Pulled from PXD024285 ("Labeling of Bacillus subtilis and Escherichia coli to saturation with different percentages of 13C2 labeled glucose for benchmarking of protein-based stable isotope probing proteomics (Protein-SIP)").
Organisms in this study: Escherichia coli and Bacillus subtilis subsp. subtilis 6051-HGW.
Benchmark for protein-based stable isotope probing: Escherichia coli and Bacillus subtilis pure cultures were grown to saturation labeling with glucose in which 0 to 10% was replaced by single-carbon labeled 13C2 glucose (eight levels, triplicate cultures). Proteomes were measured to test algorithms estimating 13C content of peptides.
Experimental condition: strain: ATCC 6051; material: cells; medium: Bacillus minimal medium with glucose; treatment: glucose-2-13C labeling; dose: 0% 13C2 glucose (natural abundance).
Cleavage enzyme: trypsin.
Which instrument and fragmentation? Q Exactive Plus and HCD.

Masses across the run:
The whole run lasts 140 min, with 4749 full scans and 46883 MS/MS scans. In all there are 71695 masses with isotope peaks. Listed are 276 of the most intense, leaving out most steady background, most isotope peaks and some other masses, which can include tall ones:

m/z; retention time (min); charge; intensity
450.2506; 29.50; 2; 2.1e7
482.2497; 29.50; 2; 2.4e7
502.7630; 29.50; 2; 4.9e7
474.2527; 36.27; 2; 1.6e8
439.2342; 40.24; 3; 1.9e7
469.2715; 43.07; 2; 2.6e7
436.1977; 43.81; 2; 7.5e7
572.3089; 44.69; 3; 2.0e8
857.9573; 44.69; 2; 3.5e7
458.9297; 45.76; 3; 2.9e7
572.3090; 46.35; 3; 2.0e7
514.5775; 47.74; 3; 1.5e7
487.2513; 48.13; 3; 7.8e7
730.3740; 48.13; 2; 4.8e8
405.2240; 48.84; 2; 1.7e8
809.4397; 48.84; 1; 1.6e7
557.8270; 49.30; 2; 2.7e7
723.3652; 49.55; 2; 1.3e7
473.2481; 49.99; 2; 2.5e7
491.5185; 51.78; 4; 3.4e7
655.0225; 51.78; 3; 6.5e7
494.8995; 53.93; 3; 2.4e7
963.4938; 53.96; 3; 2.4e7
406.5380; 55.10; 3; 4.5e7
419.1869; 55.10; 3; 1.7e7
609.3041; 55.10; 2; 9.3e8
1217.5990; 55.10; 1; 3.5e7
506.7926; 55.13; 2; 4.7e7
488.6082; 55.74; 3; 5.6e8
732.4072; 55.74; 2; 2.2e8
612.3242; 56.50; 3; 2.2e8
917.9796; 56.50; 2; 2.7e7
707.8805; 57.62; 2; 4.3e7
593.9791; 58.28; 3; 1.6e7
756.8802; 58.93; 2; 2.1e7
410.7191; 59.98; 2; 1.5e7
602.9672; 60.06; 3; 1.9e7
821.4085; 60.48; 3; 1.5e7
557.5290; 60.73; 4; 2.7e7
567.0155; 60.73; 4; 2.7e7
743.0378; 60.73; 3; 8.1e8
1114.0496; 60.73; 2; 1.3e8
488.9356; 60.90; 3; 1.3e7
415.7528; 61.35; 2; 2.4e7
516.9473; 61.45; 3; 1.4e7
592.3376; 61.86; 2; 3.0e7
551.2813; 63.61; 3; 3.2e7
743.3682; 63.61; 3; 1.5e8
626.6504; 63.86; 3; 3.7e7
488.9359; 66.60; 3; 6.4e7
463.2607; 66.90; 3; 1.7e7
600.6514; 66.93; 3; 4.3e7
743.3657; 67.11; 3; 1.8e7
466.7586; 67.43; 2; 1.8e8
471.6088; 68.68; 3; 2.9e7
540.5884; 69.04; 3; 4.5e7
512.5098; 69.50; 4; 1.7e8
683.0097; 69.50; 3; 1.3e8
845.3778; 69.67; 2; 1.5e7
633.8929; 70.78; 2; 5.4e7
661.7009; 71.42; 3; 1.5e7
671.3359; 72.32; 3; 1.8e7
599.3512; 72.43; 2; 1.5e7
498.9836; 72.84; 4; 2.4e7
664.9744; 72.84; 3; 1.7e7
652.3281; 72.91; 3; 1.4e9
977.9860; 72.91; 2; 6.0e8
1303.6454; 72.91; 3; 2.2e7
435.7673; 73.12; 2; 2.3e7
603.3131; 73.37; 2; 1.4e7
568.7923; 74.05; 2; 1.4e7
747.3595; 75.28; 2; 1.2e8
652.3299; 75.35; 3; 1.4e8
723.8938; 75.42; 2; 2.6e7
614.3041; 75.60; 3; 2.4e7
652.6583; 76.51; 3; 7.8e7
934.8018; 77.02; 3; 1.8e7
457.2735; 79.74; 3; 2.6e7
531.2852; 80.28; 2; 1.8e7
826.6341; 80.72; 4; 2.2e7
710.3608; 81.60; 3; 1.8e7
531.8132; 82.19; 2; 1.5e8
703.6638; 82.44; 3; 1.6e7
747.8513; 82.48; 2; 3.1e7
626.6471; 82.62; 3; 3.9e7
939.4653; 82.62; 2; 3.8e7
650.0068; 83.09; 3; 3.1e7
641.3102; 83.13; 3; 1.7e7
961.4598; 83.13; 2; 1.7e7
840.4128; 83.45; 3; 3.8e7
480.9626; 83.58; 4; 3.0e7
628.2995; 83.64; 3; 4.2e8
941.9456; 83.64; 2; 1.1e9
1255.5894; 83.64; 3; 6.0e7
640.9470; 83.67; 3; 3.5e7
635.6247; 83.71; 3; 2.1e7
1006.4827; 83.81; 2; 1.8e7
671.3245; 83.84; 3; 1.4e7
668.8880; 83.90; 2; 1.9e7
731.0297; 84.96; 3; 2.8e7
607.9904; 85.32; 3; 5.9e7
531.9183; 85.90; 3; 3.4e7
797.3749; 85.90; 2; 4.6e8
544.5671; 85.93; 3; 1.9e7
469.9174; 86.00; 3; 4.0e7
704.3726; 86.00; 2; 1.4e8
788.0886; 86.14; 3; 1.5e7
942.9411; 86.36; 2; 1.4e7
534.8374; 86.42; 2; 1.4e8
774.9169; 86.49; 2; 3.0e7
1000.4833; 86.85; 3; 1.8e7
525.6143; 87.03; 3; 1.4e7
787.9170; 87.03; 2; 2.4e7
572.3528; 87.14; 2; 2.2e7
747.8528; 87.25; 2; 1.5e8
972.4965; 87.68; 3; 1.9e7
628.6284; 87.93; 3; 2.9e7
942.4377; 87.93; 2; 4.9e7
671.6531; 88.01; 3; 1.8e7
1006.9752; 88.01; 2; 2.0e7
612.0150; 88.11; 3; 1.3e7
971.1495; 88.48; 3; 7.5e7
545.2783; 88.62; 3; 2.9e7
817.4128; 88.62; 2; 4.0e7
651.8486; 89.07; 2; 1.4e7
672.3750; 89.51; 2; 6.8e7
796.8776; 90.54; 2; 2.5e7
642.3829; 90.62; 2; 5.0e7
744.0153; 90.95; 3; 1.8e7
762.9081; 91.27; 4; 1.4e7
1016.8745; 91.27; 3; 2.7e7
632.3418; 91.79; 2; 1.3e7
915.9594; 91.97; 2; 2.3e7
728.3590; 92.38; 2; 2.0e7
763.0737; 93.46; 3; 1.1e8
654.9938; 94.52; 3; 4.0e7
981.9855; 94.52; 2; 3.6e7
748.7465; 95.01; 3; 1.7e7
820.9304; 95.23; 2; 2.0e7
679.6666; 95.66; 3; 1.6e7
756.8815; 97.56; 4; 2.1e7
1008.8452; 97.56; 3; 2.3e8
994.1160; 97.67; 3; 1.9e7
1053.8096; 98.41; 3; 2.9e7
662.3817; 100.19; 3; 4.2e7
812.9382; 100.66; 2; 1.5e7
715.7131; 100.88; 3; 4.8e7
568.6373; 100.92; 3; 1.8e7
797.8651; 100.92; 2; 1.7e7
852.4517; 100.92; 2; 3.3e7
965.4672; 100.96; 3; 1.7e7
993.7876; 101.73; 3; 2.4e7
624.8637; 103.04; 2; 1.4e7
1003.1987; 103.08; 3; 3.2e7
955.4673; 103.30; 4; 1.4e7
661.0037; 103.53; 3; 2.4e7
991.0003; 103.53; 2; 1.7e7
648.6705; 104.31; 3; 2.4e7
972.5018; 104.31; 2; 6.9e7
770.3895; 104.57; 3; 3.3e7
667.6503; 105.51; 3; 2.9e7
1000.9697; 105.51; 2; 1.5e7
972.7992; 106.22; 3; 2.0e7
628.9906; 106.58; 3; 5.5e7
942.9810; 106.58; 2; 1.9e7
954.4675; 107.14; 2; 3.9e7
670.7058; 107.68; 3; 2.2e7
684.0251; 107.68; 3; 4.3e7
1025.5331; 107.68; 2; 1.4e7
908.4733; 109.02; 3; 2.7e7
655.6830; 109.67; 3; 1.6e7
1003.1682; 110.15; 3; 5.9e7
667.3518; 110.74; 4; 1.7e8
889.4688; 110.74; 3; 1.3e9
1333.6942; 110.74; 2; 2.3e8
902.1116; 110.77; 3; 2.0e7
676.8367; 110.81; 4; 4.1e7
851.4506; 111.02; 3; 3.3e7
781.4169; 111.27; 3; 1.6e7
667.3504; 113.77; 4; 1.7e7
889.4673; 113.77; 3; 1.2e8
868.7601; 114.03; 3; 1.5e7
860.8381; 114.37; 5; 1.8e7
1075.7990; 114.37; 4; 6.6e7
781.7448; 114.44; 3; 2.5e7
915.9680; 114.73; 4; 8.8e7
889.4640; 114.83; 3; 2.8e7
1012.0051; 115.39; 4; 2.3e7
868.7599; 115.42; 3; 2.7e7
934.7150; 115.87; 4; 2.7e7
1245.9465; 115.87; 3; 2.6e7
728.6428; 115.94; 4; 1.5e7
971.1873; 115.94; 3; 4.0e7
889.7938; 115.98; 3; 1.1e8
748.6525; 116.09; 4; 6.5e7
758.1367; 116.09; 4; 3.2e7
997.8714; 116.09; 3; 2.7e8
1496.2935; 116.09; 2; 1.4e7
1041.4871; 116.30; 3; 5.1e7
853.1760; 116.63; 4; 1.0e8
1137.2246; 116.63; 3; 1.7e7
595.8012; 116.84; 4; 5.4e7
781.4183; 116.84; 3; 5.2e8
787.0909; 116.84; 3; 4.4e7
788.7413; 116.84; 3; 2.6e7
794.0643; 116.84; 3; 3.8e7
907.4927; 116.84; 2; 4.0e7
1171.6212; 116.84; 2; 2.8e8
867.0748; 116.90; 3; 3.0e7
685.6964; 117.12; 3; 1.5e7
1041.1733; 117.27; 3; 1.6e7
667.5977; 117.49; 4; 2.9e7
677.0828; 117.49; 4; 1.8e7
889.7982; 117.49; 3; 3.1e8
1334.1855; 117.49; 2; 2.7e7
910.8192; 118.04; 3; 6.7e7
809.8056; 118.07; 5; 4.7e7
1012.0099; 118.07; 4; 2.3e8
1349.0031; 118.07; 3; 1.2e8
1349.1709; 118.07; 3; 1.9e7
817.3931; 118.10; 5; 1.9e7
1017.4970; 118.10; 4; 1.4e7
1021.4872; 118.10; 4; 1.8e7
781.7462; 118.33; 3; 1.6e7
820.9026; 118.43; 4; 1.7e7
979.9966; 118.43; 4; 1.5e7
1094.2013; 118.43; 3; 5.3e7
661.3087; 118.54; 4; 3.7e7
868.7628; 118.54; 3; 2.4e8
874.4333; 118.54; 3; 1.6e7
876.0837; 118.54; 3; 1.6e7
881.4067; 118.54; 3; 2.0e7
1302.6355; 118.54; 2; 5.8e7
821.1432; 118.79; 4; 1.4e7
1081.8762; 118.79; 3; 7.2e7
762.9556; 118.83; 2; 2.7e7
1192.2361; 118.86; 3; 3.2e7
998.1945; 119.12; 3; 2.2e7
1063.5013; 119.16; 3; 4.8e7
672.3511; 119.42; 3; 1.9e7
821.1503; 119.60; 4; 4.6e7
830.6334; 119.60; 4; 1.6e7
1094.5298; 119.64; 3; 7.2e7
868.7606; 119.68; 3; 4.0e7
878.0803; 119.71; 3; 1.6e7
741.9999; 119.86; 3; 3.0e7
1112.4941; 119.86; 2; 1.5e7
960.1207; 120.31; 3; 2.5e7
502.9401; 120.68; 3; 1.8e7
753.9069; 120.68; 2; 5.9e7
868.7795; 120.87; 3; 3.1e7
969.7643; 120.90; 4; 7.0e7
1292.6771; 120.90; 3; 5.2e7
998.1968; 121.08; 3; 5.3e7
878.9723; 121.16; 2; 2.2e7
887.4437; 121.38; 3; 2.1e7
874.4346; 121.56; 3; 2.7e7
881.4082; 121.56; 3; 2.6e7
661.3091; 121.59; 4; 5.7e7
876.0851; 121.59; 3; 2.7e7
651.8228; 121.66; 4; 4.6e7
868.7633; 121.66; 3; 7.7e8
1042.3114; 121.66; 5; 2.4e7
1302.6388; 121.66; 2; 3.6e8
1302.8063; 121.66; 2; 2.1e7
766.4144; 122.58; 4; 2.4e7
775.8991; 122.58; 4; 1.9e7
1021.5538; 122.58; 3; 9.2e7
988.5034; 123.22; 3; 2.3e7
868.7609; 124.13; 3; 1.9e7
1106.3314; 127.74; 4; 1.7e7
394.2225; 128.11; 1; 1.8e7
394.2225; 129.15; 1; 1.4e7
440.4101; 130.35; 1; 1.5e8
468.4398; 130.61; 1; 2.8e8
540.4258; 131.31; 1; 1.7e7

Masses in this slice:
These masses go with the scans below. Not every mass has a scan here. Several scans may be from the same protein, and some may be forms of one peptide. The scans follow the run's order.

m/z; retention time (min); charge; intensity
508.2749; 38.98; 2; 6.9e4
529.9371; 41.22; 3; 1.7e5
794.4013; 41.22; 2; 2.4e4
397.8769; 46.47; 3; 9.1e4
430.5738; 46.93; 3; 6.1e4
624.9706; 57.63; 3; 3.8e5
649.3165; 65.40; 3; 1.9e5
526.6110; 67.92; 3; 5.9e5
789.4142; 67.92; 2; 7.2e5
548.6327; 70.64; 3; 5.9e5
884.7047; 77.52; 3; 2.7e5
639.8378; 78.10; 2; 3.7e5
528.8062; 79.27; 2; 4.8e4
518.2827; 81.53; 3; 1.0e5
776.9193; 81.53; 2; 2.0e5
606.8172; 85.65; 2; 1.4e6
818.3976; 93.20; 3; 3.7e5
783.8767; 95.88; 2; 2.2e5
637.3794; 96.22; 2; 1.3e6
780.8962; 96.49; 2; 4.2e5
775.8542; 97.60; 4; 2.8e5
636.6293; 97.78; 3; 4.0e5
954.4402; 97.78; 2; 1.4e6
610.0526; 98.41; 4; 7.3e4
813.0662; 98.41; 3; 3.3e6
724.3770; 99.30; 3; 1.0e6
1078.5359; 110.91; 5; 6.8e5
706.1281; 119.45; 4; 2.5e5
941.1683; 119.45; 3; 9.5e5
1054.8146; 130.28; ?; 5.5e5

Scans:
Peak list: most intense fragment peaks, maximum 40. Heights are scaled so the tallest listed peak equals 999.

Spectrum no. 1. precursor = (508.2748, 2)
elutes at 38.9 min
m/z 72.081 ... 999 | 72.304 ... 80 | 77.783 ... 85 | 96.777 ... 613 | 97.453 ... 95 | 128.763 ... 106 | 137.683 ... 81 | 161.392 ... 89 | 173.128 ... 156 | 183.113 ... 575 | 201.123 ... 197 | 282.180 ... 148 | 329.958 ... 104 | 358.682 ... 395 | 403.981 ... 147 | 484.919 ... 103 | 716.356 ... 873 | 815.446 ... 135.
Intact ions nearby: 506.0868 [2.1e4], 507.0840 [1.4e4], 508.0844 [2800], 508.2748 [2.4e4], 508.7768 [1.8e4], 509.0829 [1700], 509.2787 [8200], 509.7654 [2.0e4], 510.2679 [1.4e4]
Best hit: VTVPSGEQAK
Match confidence: 60%
Runners-up: none in contention
Protein: 3-dehydroquinate synthase (aroB, P31102), if the peptide is right
Assigned peaks:
72.081 Imm-V
173.128 a2
183.113 b2-H2O
201.123 b2
282.180 b3-H2O
358.682 y7++
716.356 y7

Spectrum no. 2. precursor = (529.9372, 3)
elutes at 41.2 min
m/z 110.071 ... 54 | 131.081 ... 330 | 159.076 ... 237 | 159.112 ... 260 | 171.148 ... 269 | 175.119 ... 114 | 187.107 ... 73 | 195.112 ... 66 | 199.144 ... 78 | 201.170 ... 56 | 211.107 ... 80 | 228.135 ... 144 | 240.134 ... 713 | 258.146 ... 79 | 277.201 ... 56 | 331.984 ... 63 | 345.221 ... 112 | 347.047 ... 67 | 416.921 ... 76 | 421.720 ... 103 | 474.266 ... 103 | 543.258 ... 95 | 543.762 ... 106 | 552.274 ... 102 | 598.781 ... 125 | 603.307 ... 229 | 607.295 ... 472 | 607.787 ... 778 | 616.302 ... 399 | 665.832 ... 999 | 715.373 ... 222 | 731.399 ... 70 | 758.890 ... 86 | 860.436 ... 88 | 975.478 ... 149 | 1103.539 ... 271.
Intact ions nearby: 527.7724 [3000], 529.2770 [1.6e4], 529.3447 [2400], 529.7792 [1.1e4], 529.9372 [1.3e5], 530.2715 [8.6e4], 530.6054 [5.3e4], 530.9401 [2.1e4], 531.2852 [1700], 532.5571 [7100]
Best hit: ASVVQQDEKEEGIR
Match confidence: 99%
Runners-up: none in contention
Protein: 3-dehydroquinate synthase (aroB, P31102)
Assigned peaks:
131.081 a2
159.076 b2
159.112 internal-SV-CO
171.148 internal-VV-CO
175.119 y1
187.107 internal-SV
199.144 internal-VV
228.135 internal-VQ
240.134 b3-H2O
258.146 b3
345.221 y3
421.720 y7-H2O++
474.266 y4
543.258 y9-H2O++
543.762 y9-NH3++
552.274 y9++
603.307 y5
607.295 y10-H2O++
607.787 y10-NH3++
616.302 y10++
665.832 y11++
715.373 y12++
731.399 y6
758.890 y13++
860.436 y7
975.478 y8
1103.539 y9

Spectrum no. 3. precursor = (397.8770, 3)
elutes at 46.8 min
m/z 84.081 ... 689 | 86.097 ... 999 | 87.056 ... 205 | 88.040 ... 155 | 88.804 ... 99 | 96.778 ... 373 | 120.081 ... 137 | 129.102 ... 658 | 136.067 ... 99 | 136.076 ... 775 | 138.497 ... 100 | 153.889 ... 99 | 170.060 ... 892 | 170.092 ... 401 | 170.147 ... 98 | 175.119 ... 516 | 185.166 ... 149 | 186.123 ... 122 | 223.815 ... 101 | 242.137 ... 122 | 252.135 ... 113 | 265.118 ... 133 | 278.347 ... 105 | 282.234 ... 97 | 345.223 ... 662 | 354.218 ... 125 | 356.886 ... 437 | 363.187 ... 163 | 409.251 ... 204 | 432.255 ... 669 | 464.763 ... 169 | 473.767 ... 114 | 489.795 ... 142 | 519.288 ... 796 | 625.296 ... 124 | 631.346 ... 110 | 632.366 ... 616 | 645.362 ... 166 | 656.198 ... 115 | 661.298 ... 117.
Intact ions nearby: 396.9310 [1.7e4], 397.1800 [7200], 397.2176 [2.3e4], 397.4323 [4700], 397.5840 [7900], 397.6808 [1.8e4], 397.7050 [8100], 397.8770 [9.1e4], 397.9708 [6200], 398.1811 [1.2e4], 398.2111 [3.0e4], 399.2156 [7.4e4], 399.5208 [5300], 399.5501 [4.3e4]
Best hit: unassigned

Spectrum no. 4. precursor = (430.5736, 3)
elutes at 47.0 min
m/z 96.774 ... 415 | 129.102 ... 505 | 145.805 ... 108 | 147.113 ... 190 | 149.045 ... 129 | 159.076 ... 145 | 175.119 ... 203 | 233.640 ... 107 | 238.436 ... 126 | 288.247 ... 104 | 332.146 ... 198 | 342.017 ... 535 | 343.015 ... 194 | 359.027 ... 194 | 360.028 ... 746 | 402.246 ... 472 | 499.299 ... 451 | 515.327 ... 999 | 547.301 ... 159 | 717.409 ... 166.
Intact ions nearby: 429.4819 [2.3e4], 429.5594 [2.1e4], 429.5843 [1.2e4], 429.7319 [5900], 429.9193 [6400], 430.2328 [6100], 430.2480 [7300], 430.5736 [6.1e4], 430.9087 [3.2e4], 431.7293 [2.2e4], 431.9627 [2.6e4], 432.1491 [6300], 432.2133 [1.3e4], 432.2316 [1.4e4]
Best hit: KETETSVLLNR
Match confidence: 90%
Runners-up: none in contention
Protein: 3-dehydroquinate synthase (aroB, P31102)
Assigned peaks:
175.119 y1
332.146 internal-TET
402.246 y3
515.327 y4

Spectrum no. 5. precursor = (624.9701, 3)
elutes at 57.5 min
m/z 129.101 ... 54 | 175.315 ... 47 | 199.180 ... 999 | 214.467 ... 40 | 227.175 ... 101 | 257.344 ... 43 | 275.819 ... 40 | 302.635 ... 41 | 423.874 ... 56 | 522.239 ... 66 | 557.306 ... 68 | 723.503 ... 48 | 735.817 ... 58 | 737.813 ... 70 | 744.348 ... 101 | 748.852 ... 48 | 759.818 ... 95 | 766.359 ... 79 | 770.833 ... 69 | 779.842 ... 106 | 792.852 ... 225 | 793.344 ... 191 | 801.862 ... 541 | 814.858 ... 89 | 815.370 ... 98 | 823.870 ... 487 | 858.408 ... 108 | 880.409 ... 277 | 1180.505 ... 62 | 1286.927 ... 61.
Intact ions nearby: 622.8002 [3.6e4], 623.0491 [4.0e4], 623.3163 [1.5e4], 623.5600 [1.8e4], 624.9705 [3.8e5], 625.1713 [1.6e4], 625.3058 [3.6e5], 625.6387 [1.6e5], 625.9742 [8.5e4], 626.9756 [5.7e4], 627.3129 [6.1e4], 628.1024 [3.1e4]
Best hit: unknown

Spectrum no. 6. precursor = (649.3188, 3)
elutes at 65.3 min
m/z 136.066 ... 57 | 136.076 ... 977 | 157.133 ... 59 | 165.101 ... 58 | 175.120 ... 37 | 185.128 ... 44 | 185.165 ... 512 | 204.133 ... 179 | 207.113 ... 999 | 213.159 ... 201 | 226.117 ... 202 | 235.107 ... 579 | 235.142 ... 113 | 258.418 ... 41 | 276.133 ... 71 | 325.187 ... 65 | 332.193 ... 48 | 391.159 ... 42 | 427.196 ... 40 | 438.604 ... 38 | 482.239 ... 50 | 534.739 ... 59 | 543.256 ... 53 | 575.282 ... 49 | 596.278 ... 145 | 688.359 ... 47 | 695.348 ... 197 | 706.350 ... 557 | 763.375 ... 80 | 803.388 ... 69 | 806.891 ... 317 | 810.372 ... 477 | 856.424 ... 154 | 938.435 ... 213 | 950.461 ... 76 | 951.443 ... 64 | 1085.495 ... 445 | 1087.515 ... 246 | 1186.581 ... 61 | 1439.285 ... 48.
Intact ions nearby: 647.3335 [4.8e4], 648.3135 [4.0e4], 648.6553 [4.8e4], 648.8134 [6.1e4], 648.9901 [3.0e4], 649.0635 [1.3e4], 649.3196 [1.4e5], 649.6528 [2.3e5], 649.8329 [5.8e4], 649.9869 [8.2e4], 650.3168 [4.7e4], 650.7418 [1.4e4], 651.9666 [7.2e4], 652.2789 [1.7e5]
Best hit: AYVSNPQVHFDLNEQGK
Match confidence: 99%
Runners-up: none in contention
Protein: 33 kDa chaperonin (hslO, P37565)
Assigned peaks:
136.076 Imm-Y
204.133 y2
207.113 a2
226.117 internal-PQ
235.107 b2
325.187 internal-PQV
332.193 y3
427.196 internal-SNPQ
575.282 y5
688.359 y6
706.350 y12++
763.375 y13++
803.388 y7
806.891 y14++
856.424 y15++
950.461 y8
1087.515 y9
1186.581 y10

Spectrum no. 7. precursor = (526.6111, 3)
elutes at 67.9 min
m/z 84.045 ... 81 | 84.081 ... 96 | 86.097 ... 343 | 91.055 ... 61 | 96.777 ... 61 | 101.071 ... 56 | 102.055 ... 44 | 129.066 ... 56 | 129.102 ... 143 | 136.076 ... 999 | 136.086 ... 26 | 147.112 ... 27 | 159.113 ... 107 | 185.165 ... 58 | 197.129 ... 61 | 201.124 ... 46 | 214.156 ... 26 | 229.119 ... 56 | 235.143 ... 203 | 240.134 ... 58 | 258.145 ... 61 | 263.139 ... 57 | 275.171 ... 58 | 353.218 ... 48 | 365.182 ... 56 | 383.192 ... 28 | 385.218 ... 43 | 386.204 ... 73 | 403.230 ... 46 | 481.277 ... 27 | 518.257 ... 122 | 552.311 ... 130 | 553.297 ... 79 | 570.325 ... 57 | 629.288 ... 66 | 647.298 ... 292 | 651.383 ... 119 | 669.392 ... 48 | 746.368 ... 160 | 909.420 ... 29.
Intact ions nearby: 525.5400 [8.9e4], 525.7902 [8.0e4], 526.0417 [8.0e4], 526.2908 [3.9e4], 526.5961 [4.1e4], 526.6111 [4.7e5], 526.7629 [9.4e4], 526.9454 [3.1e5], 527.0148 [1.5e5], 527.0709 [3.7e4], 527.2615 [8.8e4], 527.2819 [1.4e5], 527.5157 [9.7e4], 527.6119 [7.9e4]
Best hit: QIGTVAVYVEDQQK
Match confidence: 99%
Runners-up: none in contention
Protein: Uncharacterized protein YetH (yetH, O31535)
Assigned peaks:
84.045 Imm-E-H2O
84.081 Imm-K-NH3
86.097 Imm-L/I
101.071 a1
102.055 Imm-E
129.102 y1-H2O
136.076 Imm-Y
147.112 y1
201.124 internal-TV
214.156 a2
229.119 internal-VE
235.143 internal-VY-CO
258.145 y2-NH3
263.139 internal-VY
275.171 y2
383.192 b4-NH3
385.218 y3-H2O
386.204 y3-NH3
403.230 y3
481.277 b5-H2O
518.257 y4
552.311 b6-H2O
553.297 b6-NH3
570.325 b6
629.288 y5-H2O
647.298 y5
651.383 b7-H2O
669.392 b7
746.368 y6

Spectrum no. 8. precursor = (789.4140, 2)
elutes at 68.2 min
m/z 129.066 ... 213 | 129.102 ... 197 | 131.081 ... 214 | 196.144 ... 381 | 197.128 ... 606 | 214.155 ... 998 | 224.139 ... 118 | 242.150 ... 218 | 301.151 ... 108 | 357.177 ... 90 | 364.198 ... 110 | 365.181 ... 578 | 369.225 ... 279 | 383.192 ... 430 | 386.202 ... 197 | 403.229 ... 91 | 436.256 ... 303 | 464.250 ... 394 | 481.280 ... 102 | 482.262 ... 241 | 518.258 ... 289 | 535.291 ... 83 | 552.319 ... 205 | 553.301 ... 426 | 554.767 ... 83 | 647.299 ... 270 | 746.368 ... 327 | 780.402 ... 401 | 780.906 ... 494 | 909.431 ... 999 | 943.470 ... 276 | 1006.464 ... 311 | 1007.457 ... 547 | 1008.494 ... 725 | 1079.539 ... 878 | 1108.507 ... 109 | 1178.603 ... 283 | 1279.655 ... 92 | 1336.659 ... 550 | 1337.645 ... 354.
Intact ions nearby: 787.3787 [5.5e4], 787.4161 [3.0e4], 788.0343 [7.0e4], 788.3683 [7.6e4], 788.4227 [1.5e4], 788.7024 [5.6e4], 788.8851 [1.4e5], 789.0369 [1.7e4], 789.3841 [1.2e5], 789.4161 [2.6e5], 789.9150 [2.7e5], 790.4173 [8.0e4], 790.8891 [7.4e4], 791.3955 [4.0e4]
Same neutral mass as scan 7, in a different charge state and at about the same time. Recurring here: scan 7's y3, y4, y5 and y6.
Best hit: QIGTVAVYVEDQQK
Match confidence: 99%
Runners-up: none in contention
Protein: Uncharacterized protein YetH (yetH, O31535)
Assigned peaks:
129.102 y1-H2O
214.155 a2
224.139 b2-H2O
242.150 b2
383.192 b4-NH3
386.202 y3-NH3
403.229 y3
481.280 b5-H2O
482.262 b5-NH3
518.258 y4
552.319 b6-H2O
553.301 b6-NH3
647.299 y5
746.368 y6
780.402 parent-H2O++
780.906 parent-H2O++ iso1
909.431 y7
1008.494 y8
1079.539 y9
1178.603 y10
1279.655 y11

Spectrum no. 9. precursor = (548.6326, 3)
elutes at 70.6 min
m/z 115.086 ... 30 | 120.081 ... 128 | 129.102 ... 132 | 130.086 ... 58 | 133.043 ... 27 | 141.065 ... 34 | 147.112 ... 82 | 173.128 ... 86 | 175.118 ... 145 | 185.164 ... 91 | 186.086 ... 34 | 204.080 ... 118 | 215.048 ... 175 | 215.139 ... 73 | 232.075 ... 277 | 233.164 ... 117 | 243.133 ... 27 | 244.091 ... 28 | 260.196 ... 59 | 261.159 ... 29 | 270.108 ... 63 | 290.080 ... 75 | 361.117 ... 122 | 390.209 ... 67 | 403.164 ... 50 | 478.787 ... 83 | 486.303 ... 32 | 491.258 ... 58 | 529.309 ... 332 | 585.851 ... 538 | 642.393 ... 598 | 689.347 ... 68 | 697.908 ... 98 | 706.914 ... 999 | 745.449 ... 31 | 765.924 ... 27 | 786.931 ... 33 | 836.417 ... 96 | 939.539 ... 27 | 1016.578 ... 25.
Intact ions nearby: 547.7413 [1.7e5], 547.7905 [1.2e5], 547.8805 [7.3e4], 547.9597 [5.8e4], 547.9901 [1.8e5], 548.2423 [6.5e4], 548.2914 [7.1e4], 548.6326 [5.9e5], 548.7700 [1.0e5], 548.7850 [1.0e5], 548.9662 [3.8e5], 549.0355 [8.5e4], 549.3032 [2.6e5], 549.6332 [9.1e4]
Best hit: AC[Carbamidomethyl]ELLTSLNRPLTR
Match confidence: 95%
Runners-up: none in contention
Protein: 3-dehydroquinate synthase (aroB, P31102)
Assigned peaks:
133.043 Imm-C(cam)
175.118 y1
204.080 a2
215.139 internal-LT
232.075 b2
243.133 internal-EL
290.080 internal-C[Carbamidomethyl]E
361.117 b3
403.164 internal-C[Carbamidomethyl]EL
478.787 y8++
486.303 y4
529.309 y9++
585.851 y10++
697.908 y12-H2O++
706.914 y12++
786.931 y13++
939.539 y8-NH3

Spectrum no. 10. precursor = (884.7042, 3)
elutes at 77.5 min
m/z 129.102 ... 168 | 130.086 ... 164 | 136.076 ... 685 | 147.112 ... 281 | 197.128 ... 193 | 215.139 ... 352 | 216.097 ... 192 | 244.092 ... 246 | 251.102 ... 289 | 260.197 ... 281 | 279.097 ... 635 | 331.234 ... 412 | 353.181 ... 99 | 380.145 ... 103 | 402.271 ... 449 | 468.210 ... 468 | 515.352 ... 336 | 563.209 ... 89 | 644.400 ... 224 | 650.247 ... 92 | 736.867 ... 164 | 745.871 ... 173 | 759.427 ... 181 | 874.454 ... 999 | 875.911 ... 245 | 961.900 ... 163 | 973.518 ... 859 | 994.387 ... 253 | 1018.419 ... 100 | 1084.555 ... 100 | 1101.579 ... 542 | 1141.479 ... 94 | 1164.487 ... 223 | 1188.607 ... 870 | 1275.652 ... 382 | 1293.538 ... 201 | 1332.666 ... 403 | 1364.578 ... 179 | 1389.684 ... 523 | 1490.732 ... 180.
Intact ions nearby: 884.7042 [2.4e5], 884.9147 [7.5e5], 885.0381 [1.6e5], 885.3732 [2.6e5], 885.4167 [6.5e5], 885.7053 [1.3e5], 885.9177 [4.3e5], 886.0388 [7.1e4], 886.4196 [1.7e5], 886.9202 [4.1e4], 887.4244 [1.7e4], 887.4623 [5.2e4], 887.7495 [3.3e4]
Best hit: EIQDMIEEDGQAEAVC[Carbamidomethyl]HFC[Carbamidomethyl]NEK
Match confidence: 90%
Runners-up: none in contention
Protein: 33 kDa chaperonin (hslO, P37565)
Assigned peaks:
129.102 y1-H2O
130.086 y1-NH3
147.112 y1
215.139 a2
353.181 b3-H2O
468.210 b4-H2O
961.900 y16++
994.387 y7
1018.419 y17++
1141.479 y19++
1164.487 y9
1293.538 y10
1364.578 y11
Probable second peptide in the scan: YDTGGSSQVDDELAALK [z=2] - y2 260.197, b2 279.097, y3 331.234, b3 380.145, y4 402.271, y5 515.352, y6 644.400, y7 759.427, y8 874.454, y9 973.518, y10 1101.579, y11 1188.607, y12 1275.652, y13 1332.666, y14 1389.684, y15 1490.732

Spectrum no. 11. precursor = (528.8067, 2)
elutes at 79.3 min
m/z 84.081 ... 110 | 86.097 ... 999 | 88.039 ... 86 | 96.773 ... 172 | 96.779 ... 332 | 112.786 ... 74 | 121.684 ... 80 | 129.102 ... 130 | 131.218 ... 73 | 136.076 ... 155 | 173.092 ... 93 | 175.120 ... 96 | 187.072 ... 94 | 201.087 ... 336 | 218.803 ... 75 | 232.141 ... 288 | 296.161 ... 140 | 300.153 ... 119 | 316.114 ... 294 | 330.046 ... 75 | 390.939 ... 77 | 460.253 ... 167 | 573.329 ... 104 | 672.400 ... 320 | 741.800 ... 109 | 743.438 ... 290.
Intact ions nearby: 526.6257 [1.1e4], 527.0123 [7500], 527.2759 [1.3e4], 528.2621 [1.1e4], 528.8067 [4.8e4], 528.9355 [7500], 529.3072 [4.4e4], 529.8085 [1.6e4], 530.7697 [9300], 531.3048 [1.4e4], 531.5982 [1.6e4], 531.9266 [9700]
Best hit: EALAVLIDGR
Match confidence: 99%
Runners-up: none in contention
Protein: UvrABC system protein A (uvrA, O34863)
Assigned peaks:
86.097 Imm-L/I
88.039 Imm-D
173.092 a2
175.120 y1
201.087 b2
232.141 y2
296.161 b3-H2O
460.253 y4
573.329 y5
672.400 y6
743.438 y7

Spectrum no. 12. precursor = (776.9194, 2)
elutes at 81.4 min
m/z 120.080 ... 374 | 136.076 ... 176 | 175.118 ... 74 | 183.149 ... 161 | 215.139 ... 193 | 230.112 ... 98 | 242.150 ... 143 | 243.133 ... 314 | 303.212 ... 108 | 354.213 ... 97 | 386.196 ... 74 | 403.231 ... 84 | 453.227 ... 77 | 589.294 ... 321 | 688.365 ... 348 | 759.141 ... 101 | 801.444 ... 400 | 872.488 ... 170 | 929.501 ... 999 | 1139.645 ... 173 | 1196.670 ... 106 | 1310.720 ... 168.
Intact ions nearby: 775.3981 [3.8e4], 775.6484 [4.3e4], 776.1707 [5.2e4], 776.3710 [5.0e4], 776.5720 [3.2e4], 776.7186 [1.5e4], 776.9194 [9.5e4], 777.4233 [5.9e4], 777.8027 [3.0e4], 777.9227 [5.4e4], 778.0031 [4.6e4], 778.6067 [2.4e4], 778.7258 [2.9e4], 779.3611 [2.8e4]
Best hit: IEGGGPIGAIVADANAK
Match confidence: 99%
Runners-up: none in contention
Protein: 33 kDa chaperonin (hslO, P37565)
Assigned peaks:
215.139 a2
242.150 internal-IGA
243.133 b2
403.231 y4
589.294 y6
688.365 y7
801.444 y8
872.488 y9
929.501 y10
1139.645 y12
1196.670 y13
1310.720 y15

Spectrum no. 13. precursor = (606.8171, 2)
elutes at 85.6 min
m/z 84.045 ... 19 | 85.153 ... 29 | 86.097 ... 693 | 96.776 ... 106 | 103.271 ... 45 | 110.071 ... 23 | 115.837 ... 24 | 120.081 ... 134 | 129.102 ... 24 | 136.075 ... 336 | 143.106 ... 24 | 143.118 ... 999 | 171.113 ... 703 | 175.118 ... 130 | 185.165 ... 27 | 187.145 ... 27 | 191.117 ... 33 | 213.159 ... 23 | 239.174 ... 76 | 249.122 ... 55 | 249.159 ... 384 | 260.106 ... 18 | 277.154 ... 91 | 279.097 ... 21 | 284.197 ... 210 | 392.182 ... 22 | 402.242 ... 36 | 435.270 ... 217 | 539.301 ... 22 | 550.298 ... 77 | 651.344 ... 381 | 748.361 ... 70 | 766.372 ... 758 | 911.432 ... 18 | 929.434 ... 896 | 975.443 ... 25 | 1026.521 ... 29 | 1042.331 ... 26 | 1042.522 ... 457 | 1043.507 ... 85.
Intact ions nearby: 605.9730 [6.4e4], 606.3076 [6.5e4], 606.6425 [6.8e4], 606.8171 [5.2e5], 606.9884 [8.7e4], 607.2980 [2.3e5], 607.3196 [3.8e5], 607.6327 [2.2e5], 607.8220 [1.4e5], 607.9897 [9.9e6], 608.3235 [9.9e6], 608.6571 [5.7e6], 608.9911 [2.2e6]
Best hit: AVLYDTDFLR
Match confidence: 99%
Runners-up: none in contention
Protein: 3-dehydroquinate synthase (aroB, P31102)
Assigned peaks:
86.097 Imm-L/I
120.081 Imm-F
136.075 Imm-Y
143.118 a2
171.113 b2
175.118 y1
185.165 internal-VL-CO
213.159 internal-VL
249.159 internal-LY-CO
277.154 internal-LY
279.097 internal-YD
284.197 b3
392.182 internal-LYD
435.270 y3
550.298 y4
651.344 y5
748.361 y6-H2O
766.372 y6
911.432 y7-H2O
929.434 y7
1042.522 y8

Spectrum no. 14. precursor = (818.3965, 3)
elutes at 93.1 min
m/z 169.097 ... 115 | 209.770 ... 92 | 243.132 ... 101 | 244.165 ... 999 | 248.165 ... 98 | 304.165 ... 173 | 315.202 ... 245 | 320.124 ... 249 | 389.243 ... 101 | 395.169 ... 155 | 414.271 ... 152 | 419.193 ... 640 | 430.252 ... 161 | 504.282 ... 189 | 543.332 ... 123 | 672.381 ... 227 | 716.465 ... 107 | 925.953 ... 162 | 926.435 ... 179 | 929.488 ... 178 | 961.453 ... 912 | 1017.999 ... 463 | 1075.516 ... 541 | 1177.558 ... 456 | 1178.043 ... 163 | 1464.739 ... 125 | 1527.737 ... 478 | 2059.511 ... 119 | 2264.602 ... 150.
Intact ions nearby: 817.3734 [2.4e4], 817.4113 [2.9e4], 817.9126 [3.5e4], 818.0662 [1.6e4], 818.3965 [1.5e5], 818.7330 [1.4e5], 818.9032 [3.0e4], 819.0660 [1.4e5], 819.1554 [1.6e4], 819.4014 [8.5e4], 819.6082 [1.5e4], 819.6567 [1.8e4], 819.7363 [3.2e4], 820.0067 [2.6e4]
Best hit: VGFDIAADHPM[Oxidation]GPEASWLEVAPK
Match confidence: 90%
Runners-up: none in contention
Protein: Uncharacterized protein YetH (yetH, O31535)
Assigned peaks:
169.097 internal-AP
243.132 internal-LE
244.165 y2
304.165 b3
315.202 y3
320.124 internal-GFD
395.169 internal-AADH
414.271 y4
419.193 b4
926.435 b9
961.453 y18++
1017.999 y19++
1075.516 y20++
1177.558 y22++
1527.737 y14

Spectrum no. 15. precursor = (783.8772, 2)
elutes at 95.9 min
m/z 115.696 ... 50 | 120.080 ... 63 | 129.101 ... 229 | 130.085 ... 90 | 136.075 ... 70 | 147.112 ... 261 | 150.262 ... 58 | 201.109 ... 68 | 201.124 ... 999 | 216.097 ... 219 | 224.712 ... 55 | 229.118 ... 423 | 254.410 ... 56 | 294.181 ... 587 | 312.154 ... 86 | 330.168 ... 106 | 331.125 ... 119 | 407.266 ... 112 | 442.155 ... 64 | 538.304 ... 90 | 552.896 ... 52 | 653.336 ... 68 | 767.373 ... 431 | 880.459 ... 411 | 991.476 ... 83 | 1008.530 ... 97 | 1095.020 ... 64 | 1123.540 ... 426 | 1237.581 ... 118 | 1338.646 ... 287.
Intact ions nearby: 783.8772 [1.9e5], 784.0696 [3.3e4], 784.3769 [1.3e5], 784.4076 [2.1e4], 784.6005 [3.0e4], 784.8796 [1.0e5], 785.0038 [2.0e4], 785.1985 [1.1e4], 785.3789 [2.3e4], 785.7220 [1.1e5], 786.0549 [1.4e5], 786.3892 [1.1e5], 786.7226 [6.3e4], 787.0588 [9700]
Best hit: DITNDQLNDMIFK
Match confidence: 99%
Runners-up: none in contention
Protein: 3-dehydroquinate synthase (aroB, P31102)
Assigned peaks:
120.080 Imm-F
129.101 y1-H2O
130.085 y1-NH3
147.112 y1
201.124 a2
216.097 internal-TN
229.118 b2
294.181 y2
312.154 b3-H2O
330.168 b3
331.125 internal-TND
407.266 y3
538.304 y4
653.336 y5
767.373 y6
880.459 y7
991.476 y8-NH3
1008.530 y8
1123.540 y9
1237.581 y10
1338.646 y11

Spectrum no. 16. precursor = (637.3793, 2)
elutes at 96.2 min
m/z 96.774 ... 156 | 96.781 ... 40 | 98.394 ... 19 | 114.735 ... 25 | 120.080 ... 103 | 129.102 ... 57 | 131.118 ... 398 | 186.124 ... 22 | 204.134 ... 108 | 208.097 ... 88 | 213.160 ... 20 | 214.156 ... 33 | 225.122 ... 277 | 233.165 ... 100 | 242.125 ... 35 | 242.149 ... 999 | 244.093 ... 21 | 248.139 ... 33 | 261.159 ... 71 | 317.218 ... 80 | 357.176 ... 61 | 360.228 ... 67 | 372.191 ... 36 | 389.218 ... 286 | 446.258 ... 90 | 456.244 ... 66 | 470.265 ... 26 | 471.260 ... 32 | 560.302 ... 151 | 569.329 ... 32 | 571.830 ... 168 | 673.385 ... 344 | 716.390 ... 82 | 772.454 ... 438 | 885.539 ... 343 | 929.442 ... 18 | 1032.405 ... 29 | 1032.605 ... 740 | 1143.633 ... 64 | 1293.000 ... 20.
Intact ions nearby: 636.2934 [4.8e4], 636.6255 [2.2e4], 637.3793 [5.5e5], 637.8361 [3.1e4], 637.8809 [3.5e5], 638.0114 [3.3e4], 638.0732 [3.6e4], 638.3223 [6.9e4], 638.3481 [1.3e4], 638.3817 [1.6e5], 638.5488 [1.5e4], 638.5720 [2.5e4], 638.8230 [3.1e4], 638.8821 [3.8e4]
Best hit: IQFIVLNELGK
Match confidence: 99%
Runners-up: none in contention
Protein: 3-dehydroquinate synthase (aroB, P31102)
Assigned peaks:
120.080 Imm-F
129.102 y1-H2O
186.124 y2-H2O
204.134 y2
213.160 internal-IV
214.156 a2
225.122 b2-NH3
233.165 internal-FI-CO
242.149 b2
244.093 internal-NE
261.159 internal-FI
317.218 y3
357.176 internal-LNE
360.228 internal-FIV
372.191 b3-NH3
389.218 b3
446.258 y4
456.244 internal-VLNE
560.302 y5
571.830 y10-H2O++
673.385 y6
772.454 y7
885.539 y8
1032.605 y9
1143.633 y10-NH3

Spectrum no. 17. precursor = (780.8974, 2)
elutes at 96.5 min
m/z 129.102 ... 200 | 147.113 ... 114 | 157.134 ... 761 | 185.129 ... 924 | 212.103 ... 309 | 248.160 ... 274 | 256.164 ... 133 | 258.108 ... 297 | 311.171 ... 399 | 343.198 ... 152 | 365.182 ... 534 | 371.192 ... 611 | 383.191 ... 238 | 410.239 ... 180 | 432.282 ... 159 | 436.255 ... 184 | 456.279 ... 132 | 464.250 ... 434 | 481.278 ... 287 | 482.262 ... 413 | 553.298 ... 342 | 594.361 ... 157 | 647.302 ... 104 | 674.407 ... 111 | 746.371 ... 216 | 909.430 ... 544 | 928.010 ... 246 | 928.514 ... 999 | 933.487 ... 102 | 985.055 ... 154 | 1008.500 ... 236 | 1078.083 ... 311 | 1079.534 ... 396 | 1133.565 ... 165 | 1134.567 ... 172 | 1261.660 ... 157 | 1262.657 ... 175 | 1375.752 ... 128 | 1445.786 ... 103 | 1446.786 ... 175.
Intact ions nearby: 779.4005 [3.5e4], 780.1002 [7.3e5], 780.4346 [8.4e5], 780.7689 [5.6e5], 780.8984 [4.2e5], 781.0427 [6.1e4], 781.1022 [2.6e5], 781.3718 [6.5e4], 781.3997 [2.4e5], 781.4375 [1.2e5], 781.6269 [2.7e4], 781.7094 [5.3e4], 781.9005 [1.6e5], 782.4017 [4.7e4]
Against scan 7, the neutral mass is about 17.03 Da lighter. Shared peaks include that scan's y1, y5 and y6. Shifted by that mass: that scan's b6 to 553.298.
Best hit: [Gln->pyro-Glu]-QIGTVAVYVEDQQK
Match confidence: 99%
Runners-up: none in contention
Protein: Uncharacterized protein YetH (yetH, O31535)
Assigned peaks:
129.102 y1-H2O
147.113 y1
365.182 b4-H2O
383.191 b4
464.250 b5-H2O
482.262 b5
553.298 b6
647.302 y5
746.371 y6
909.430 y7
1008.500 y8
1079.534 y9

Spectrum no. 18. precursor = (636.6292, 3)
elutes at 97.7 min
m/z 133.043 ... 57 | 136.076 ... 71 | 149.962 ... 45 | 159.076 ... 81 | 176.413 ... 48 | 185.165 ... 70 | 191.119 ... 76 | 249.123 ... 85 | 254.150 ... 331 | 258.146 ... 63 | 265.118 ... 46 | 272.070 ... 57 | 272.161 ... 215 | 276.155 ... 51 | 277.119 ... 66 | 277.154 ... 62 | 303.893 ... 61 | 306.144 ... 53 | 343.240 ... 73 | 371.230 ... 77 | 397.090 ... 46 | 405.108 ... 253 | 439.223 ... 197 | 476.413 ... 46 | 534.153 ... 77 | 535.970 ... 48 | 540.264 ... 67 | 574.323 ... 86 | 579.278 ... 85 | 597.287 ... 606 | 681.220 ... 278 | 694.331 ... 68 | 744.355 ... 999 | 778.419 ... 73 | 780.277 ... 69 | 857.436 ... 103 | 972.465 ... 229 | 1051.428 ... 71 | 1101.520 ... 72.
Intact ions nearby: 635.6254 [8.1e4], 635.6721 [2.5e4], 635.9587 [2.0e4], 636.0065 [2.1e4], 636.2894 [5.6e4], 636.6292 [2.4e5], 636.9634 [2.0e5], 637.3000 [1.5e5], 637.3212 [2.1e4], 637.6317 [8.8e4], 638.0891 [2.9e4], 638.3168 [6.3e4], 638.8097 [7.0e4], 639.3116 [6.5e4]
Best hit: ASIVFEC[Carbamidomethyl]EDIFGTYEK
Match confidence: 99%
Runners-up: none in contention
Protein: Uncharacterized protein YetH (yetH, O31535)
Assigned peaks:
133.043 Imm-C(cam)
136.076 Imm-Y
159.076 b2
249.123 internal-FE-CO
254.150 b3-H2O
258.146 y2-H2O
265.118 internal-TY
272.161 b3
276.155 y2
277.119 internal-FE
306.144 internal-FGT
371.230 b4
405.108 internal-C[Carbamidomethyl]ED
439.223 y3
534.153 internal-EC[Carbamidomethyl]ED
540.264 y4
579.278 y5-H2O
597.287 y5
744.355 y6
857.436 y7
972.465 y8
1051.428 b9
1101.520 y9

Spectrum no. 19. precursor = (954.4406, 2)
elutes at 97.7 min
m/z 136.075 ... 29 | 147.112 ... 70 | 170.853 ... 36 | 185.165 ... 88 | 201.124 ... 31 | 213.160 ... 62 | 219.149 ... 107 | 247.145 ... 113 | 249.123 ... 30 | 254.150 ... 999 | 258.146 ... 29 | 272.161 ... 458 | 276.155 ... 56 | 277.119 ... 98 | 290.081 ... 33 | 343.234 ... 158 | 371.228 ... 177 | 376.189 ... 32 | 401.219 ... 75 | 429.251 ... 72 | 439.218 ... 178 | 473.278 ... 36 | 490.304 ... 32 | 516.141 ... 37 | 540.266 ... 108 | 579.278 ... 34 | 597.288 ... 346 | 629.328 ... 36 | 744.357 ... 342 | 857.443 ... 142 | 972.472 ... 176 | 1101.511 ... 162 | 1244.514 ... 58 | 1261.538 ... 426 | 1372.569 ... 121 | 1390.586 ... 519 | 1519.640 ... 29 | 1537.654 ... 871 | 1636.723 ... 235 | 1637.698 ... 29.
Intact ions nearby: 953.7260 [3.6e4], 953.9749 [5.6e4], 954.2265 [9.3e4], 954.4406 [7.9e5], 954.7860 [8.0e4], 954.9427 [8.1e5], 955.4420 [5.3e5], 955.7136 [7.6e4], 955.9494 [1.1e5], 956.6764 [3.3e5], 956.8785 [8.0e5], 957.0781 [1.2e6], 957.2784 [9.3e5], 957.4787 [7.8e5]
The same neutral mass as scan 18, in a different charge state and at about the same time. Recurring here: scan 18's y2, y3, y4, y5, y6, y7, y8 and y9.
Best hit: ASIVFEC[Carbamidomethyl]EDIFGTYEK
Match confidence: 99%
Runners-up: none in contention
Protein: Uncharacterized protein YetH (yetH, O31535)
Assigned peaks:
136.075 Imm-Y
147.112 y1
185.165 internal-IV-CO
201.124 internal-SI
213.160 internal-IV
219.149 internal-VF-CO
247.145 internal-VF
249.123 internal-FE-CO
254.150 b3-H2O
258.146 y2-H2O
272.161 b3
276.155 y2
277.119 internal-FE
290.081 internal-EC[Carbamidomethyl]
343.234 a4
371.228 b4
376.189 internal-VFE
439.218 y3
540.266 y4
579.278 y5-H2O
597.288 y5
629.328 b6-H2O
744.357 y6
857.443 y7
972.472 y8
1101.511 y9
1244.514 y10-NH3
1261.538 y10
1372.569 y11-H2O
1390.586 y11
1519.640 y12-H2O
1537.654 y12
1636.723 y13

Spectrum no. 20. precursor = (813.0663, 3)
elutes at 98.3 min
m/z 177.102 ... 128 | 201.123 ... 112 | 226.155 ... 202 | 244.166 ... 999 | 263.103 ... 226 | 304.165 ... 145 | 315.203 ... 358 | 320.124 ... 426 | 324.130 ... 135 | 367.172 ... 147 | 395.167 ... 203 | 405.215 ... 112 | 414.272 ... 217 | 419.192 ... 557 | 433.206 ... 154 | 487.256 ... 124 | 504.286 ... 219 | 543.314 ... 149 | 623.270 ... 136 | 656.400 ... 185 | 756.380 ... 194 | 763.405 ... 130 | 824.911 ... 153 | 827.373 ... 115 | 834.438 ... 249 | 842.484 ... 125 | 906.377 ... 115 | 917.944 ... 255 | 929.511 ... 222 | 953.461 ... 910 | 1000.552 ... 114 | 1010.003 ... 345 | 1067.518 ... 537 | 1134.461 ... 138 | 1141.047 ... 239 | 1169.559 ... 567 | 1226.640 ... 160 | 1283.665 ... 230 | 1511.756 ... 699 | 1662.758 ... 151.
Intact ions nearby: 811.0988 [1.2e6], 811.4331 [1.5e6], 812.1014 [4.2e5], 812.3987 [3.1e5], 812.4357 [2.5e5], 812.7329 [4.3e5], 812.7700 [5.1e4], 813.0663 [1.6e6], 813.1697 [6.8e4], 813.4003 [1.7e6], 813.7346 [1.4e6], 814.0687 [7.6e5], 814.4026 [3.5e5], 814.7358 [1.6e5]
Compared with scan 14, this peptide measures about 15.99 Da lighter. The peaks in common include that scan's b3, b4, y2, y3 and y4. Shifted by that mass, divided by the ion's charge: that scan's y14 to 1511.756, y18++ to 953.461, y19++ to 1010.003, y20++ to 1067.518, y22++ to 1169.559.
Best hit: VGFDIAADHPMGPEASWLEVAPK
Match confidence: 99%
Runners-up: none in contention
Protein: Uncharacterized protein YetH (yetH, O31535)
Assigned peaks:
226.155 y2-H2O
244.166 y2
263.103 internal-FD
304.165 b3
315.203 y3
320.124 internal-GFD
324.130 internal-ADH
395.167 internal-AADH
414.272 y4
419.192 b4
433.206 internal-GFDI
543.314 y5
656.400 y6
756.380 y14++
824.911 y15++
842.484 y7
917.944 y17++
929.511 y8
953.461 y18++
1000.552 y9
1010.003 y19++
1067.518 y20++
1141.047 y21++
1169.559 y22++
1226.640 y11
1283.665 y12
1511.756 y14

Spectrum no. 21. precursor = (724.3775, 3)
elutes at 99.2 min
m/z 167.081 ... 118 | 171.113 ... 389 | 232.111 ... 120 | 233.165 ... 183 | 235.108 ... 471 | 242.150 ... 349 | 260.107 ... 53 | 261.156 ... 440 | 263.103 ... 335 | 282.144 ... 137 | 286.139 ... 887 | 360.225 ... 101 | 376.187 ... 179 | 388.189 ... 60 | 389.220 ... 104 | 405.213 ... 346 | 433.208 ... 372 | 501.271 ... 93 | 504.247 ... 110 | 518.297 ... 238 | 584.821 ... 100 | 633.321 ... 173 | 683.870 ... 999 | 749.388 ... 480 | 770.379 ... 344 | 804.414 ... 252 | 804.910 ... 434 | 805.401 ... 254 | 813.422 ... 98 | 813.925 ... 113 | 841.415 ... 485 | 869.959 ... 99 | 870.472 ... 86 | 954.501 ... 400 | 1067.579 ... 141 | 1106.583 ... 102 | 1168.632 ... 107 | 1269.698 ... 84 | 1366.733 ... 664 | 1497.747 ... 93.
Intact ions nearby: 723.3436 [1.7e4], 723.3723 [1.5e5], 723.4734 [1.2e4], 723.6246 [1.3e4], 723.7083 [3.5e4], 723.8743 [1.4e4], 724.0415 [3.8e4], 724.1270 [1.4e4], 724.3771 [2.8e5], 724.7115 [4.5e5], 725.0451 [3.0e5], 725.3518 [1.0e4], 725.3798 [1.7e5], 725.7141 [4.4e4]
Best hit: GIDFIQMPTTLLAHDSAVGGK
Match confidence: 99%
Runners-up: none in contention
Protein: 3-dehydroquinate synthase (aroB, P31102)
Assigned peaks:
171.113 b2
232.111 internal-QM-CO
235.108 internal-DF-CO
242.150 internal-IQ
260.107 internal-QM
261.156 y3
263.103 internal-DF
286.139 b3
360.225 y4
376.187 internal-IDF
389.220 internal-FIQ
405.213 a4
433.208 b4
501.271 y6-NH3
504.247 internal-DFIQ
518.297 y6
584.821 y12++
633.321 y7
683.870 y14++
749.388 y15++
770.379 y8
804.414 y16-H2O++
804.910 y16-NH3++
805.401 b7
813.422 y16++
813.925 y16++ iso1
841.415 y9
869.959 y17++
954.501 y10
1067.579 y11
1168.632 y12
1366.733 y14

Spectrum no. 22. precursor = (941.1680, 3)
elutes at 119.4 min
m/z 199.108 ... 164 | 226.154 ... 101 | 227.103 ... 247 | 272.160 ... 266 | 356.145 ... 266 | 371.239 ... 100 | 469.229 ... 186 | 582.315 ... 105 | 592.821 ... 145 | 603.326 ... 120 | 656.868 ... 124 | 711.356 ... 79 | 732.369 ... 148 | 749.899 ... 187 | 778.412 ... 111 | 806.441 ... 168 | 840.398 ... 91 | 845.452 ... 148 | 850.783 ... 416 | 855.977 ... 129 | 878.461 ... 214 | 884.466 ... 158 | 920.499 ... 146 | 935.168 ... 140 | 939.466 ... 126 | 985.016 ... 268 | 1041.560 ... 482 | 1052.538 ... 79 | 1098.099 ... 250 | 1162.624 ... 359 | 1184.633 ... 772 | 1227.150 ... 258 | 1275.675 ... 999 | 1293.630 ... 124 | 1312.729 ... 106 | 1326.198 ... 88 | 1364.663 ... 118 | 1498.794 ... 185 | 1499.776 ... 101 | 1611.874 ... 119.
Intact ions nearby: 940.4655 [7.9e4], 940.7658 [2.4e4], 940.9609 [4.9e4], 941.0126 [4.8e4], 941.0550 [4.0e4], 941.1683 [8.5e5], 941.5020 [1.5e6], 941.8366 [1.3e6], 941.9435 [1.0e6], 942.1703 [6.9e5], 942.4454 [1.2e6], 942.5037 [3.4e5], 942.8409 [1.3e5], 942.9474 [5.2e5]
Best hit: GLTPEEILEEVLGEKPEILETMPVR
Match confidence: 99%
Runners-up: none in contention
Protein: 33 kDa chaperonin (hslO, P37565)
Assigned peaks:
199.108 internal-TP
226.154 internal-KP
227.103 internal-PE
272.160 b3
356.145 internal-PEE
371.239 y3
469.229 internal-PEEI
582.315 internal-PEEIL
592.821 y10++
603.326 y5
656.868 y11++
711.356 internal-PEEILE
732.369 y6
749.899 y13++
806.441 y14++
845.452 y7
850.783 y22+++
855.977 y15++
884.466 y23+++
920.499 y16++
935.168 parent-H2O+++
985.016 y17++
1041.560 y18++
1098.099 y19++
1162.624 y20++
1184.633 y10
1227.150 y21++
1275.675 y22++
1312.729 y11
1326.198 y23++
1498.794 y13
1611.874 y14

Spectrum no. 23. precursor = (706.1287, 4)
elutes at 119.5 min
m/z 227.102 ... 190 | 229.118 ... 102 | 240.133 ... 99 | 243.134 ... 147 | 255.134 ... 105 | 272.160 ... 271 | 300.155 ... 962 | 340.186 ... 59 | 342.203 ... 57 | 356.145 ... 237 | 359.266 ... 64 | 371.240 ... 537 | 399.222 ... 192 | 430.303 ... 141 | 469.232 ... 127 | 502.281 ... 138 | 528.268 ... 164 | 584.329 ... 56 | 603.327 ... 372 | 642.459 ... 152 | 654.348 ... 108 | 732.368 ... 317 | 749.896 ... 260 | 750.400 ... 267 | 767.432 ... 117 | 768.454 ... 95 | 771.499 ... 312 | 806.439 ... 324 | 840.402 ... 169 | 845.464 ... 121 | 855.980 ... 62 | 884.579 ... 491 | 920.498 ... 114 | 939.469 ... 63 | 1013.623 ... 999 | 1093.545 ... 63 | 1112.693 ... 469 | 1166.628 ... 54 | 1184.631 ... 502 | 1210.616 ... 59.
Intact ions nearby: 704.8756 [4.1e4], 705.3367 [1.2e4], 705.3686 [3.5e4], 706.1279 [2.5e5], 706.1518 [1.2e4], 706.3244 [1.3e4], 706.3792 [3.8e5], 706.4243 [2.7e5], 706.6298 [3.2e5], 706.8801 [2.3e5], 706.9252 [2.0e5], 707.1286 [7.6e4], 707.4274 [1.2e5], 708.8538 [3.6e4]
The same neutral mass as scan 22, in a different charge state and at about the same time. The peaks in common include that scan's y5, y6, y7, y10, y13++, y14++, y15++ and y16++.
Best hit: GLTPEEILEEVLGEKPEILETMPVR
Match confidence: 90%
Runners-up: none in contention
Protein: 33 kDa chaperonin (hslO, P37565)
Assigned peaks:
243.134 y4-NH3++
272.160 b3
340.186 internal-PEI
342.203 internal-EVL
356.145 internal-PEE
371.240 y3
502.281 y4
603.327 y5
732.368 y6
749.896 y13++
750.400 y13++ iso1
806.439 y14++
845.464 y7
855.980 y15++
920.498 y16++
1093.545 b10-H2O
1166.628 y10-H2O
1184.631 y10
1210.616 b11
Probable second peptide in the scan: DALVEIEVIALVK [z=2] - b3 300.155, y3 359.266, b4 399.222, y4 430.303, b5 528.268, y7 771.499, y8 884.579, y9 1013.623, y10 1112.693

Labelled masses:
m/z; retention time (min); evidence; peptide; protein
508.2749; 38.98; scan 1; VTVPSGEQAK (uncertain); aroB, if the peptide is right
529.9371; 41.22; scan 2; ASVVQQDEKEEGIR; aroB
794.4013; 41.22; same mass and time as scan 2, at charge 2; ASVVQQDEKEEGIR; aroB
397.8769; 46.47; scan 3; unknown; -
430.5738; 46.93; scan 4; KETETSVLLNR; aroB
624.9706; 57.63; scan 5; unknown; -
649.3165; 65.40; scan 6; AYVSNPQVHFDLNEQGK; hslO
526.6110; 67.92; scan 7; QIGTVAVYVEDQQK; yetH
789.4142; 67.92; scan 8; QIGTVAVYVEDQQK; yetH
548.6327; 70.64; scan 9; AC[Carbamidomethyl]ELLTSLNRPLTR; aroB
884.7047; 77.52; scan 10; EIQDMIEEDGQAEAVC[Carbamidomethyl]HFC[Carbamidomethyl]NEK; hslO
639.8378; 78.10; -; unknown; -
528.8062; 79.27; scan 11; EALAVLIDGR; uvrA
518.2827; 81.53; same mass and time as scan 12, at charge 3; IEGGGPIGAIVADANAK; hslO
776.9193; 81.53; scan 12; IEGGGPIGAIVADANAK; hslO
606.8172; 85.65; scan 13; AVLYDTDFLR; aroB
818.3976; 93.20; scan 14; VGFDIAADHPM[Oxidation]GPEASWLEVAPK; yetH
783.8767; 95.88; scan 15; DITNDQLNDMIFK; aroB
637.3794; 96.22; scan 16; IQFIVLNELGK; aroB
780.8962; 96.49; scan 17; [Gln->pyro-Glu]-QIGTVAVYVEDQQK; yetH
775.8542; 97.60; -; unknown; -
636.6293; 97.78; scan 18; ASIVFEC[Carbamidomethyl]EDIFGTYEK; yetH
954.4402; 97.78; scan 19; ASIVFEC[Carbamidomethyl]EDIFGTYEK; yetH
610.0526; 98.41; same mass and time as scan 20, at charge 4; VGFDIAADHPMGPEASWLEVAPK; yetH
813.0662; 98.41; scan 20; VGFDIAADHPMGPEASWLEVAPK; yetH
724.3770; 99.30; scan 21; GIDFIQMPTTLLAHDSAVGGK; aroB
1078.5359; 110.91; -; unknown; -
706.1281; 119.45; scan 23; GLTPEEILEEVLGEKPEILETMPVR; hslO
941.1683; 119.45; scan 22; GLTPEEILEEVLGEKPEILETMPVR; hslO
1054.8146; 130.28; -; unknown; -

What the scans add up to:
- Scans 2, 4, 9, 13, 15, 16 and 21: 7 peptides of 3-dehydroquinate synthase (aroB, P31102). These scans cover residues 25-38, 122-142, 162-171, 208-220, 226-239, 306-316 and 328-338 of its 362 residues. Scan 1 may belong here too.
- Scans 6, 10, 12, 22 and 23: 4 peptides of 33 kDa chaperonin (hslO, P37565). These scans cover residues 66-82, 87-103, 208-232 and 253-274 of its 291 residues.
- Scans 7, 8, 14, 17, 18, 19 and 20: 3 peptides of Uncharacterized protein YetH (yetH, O31535). These scans cover residues 4-17, 26-48 and 70-85 of its 120 residues.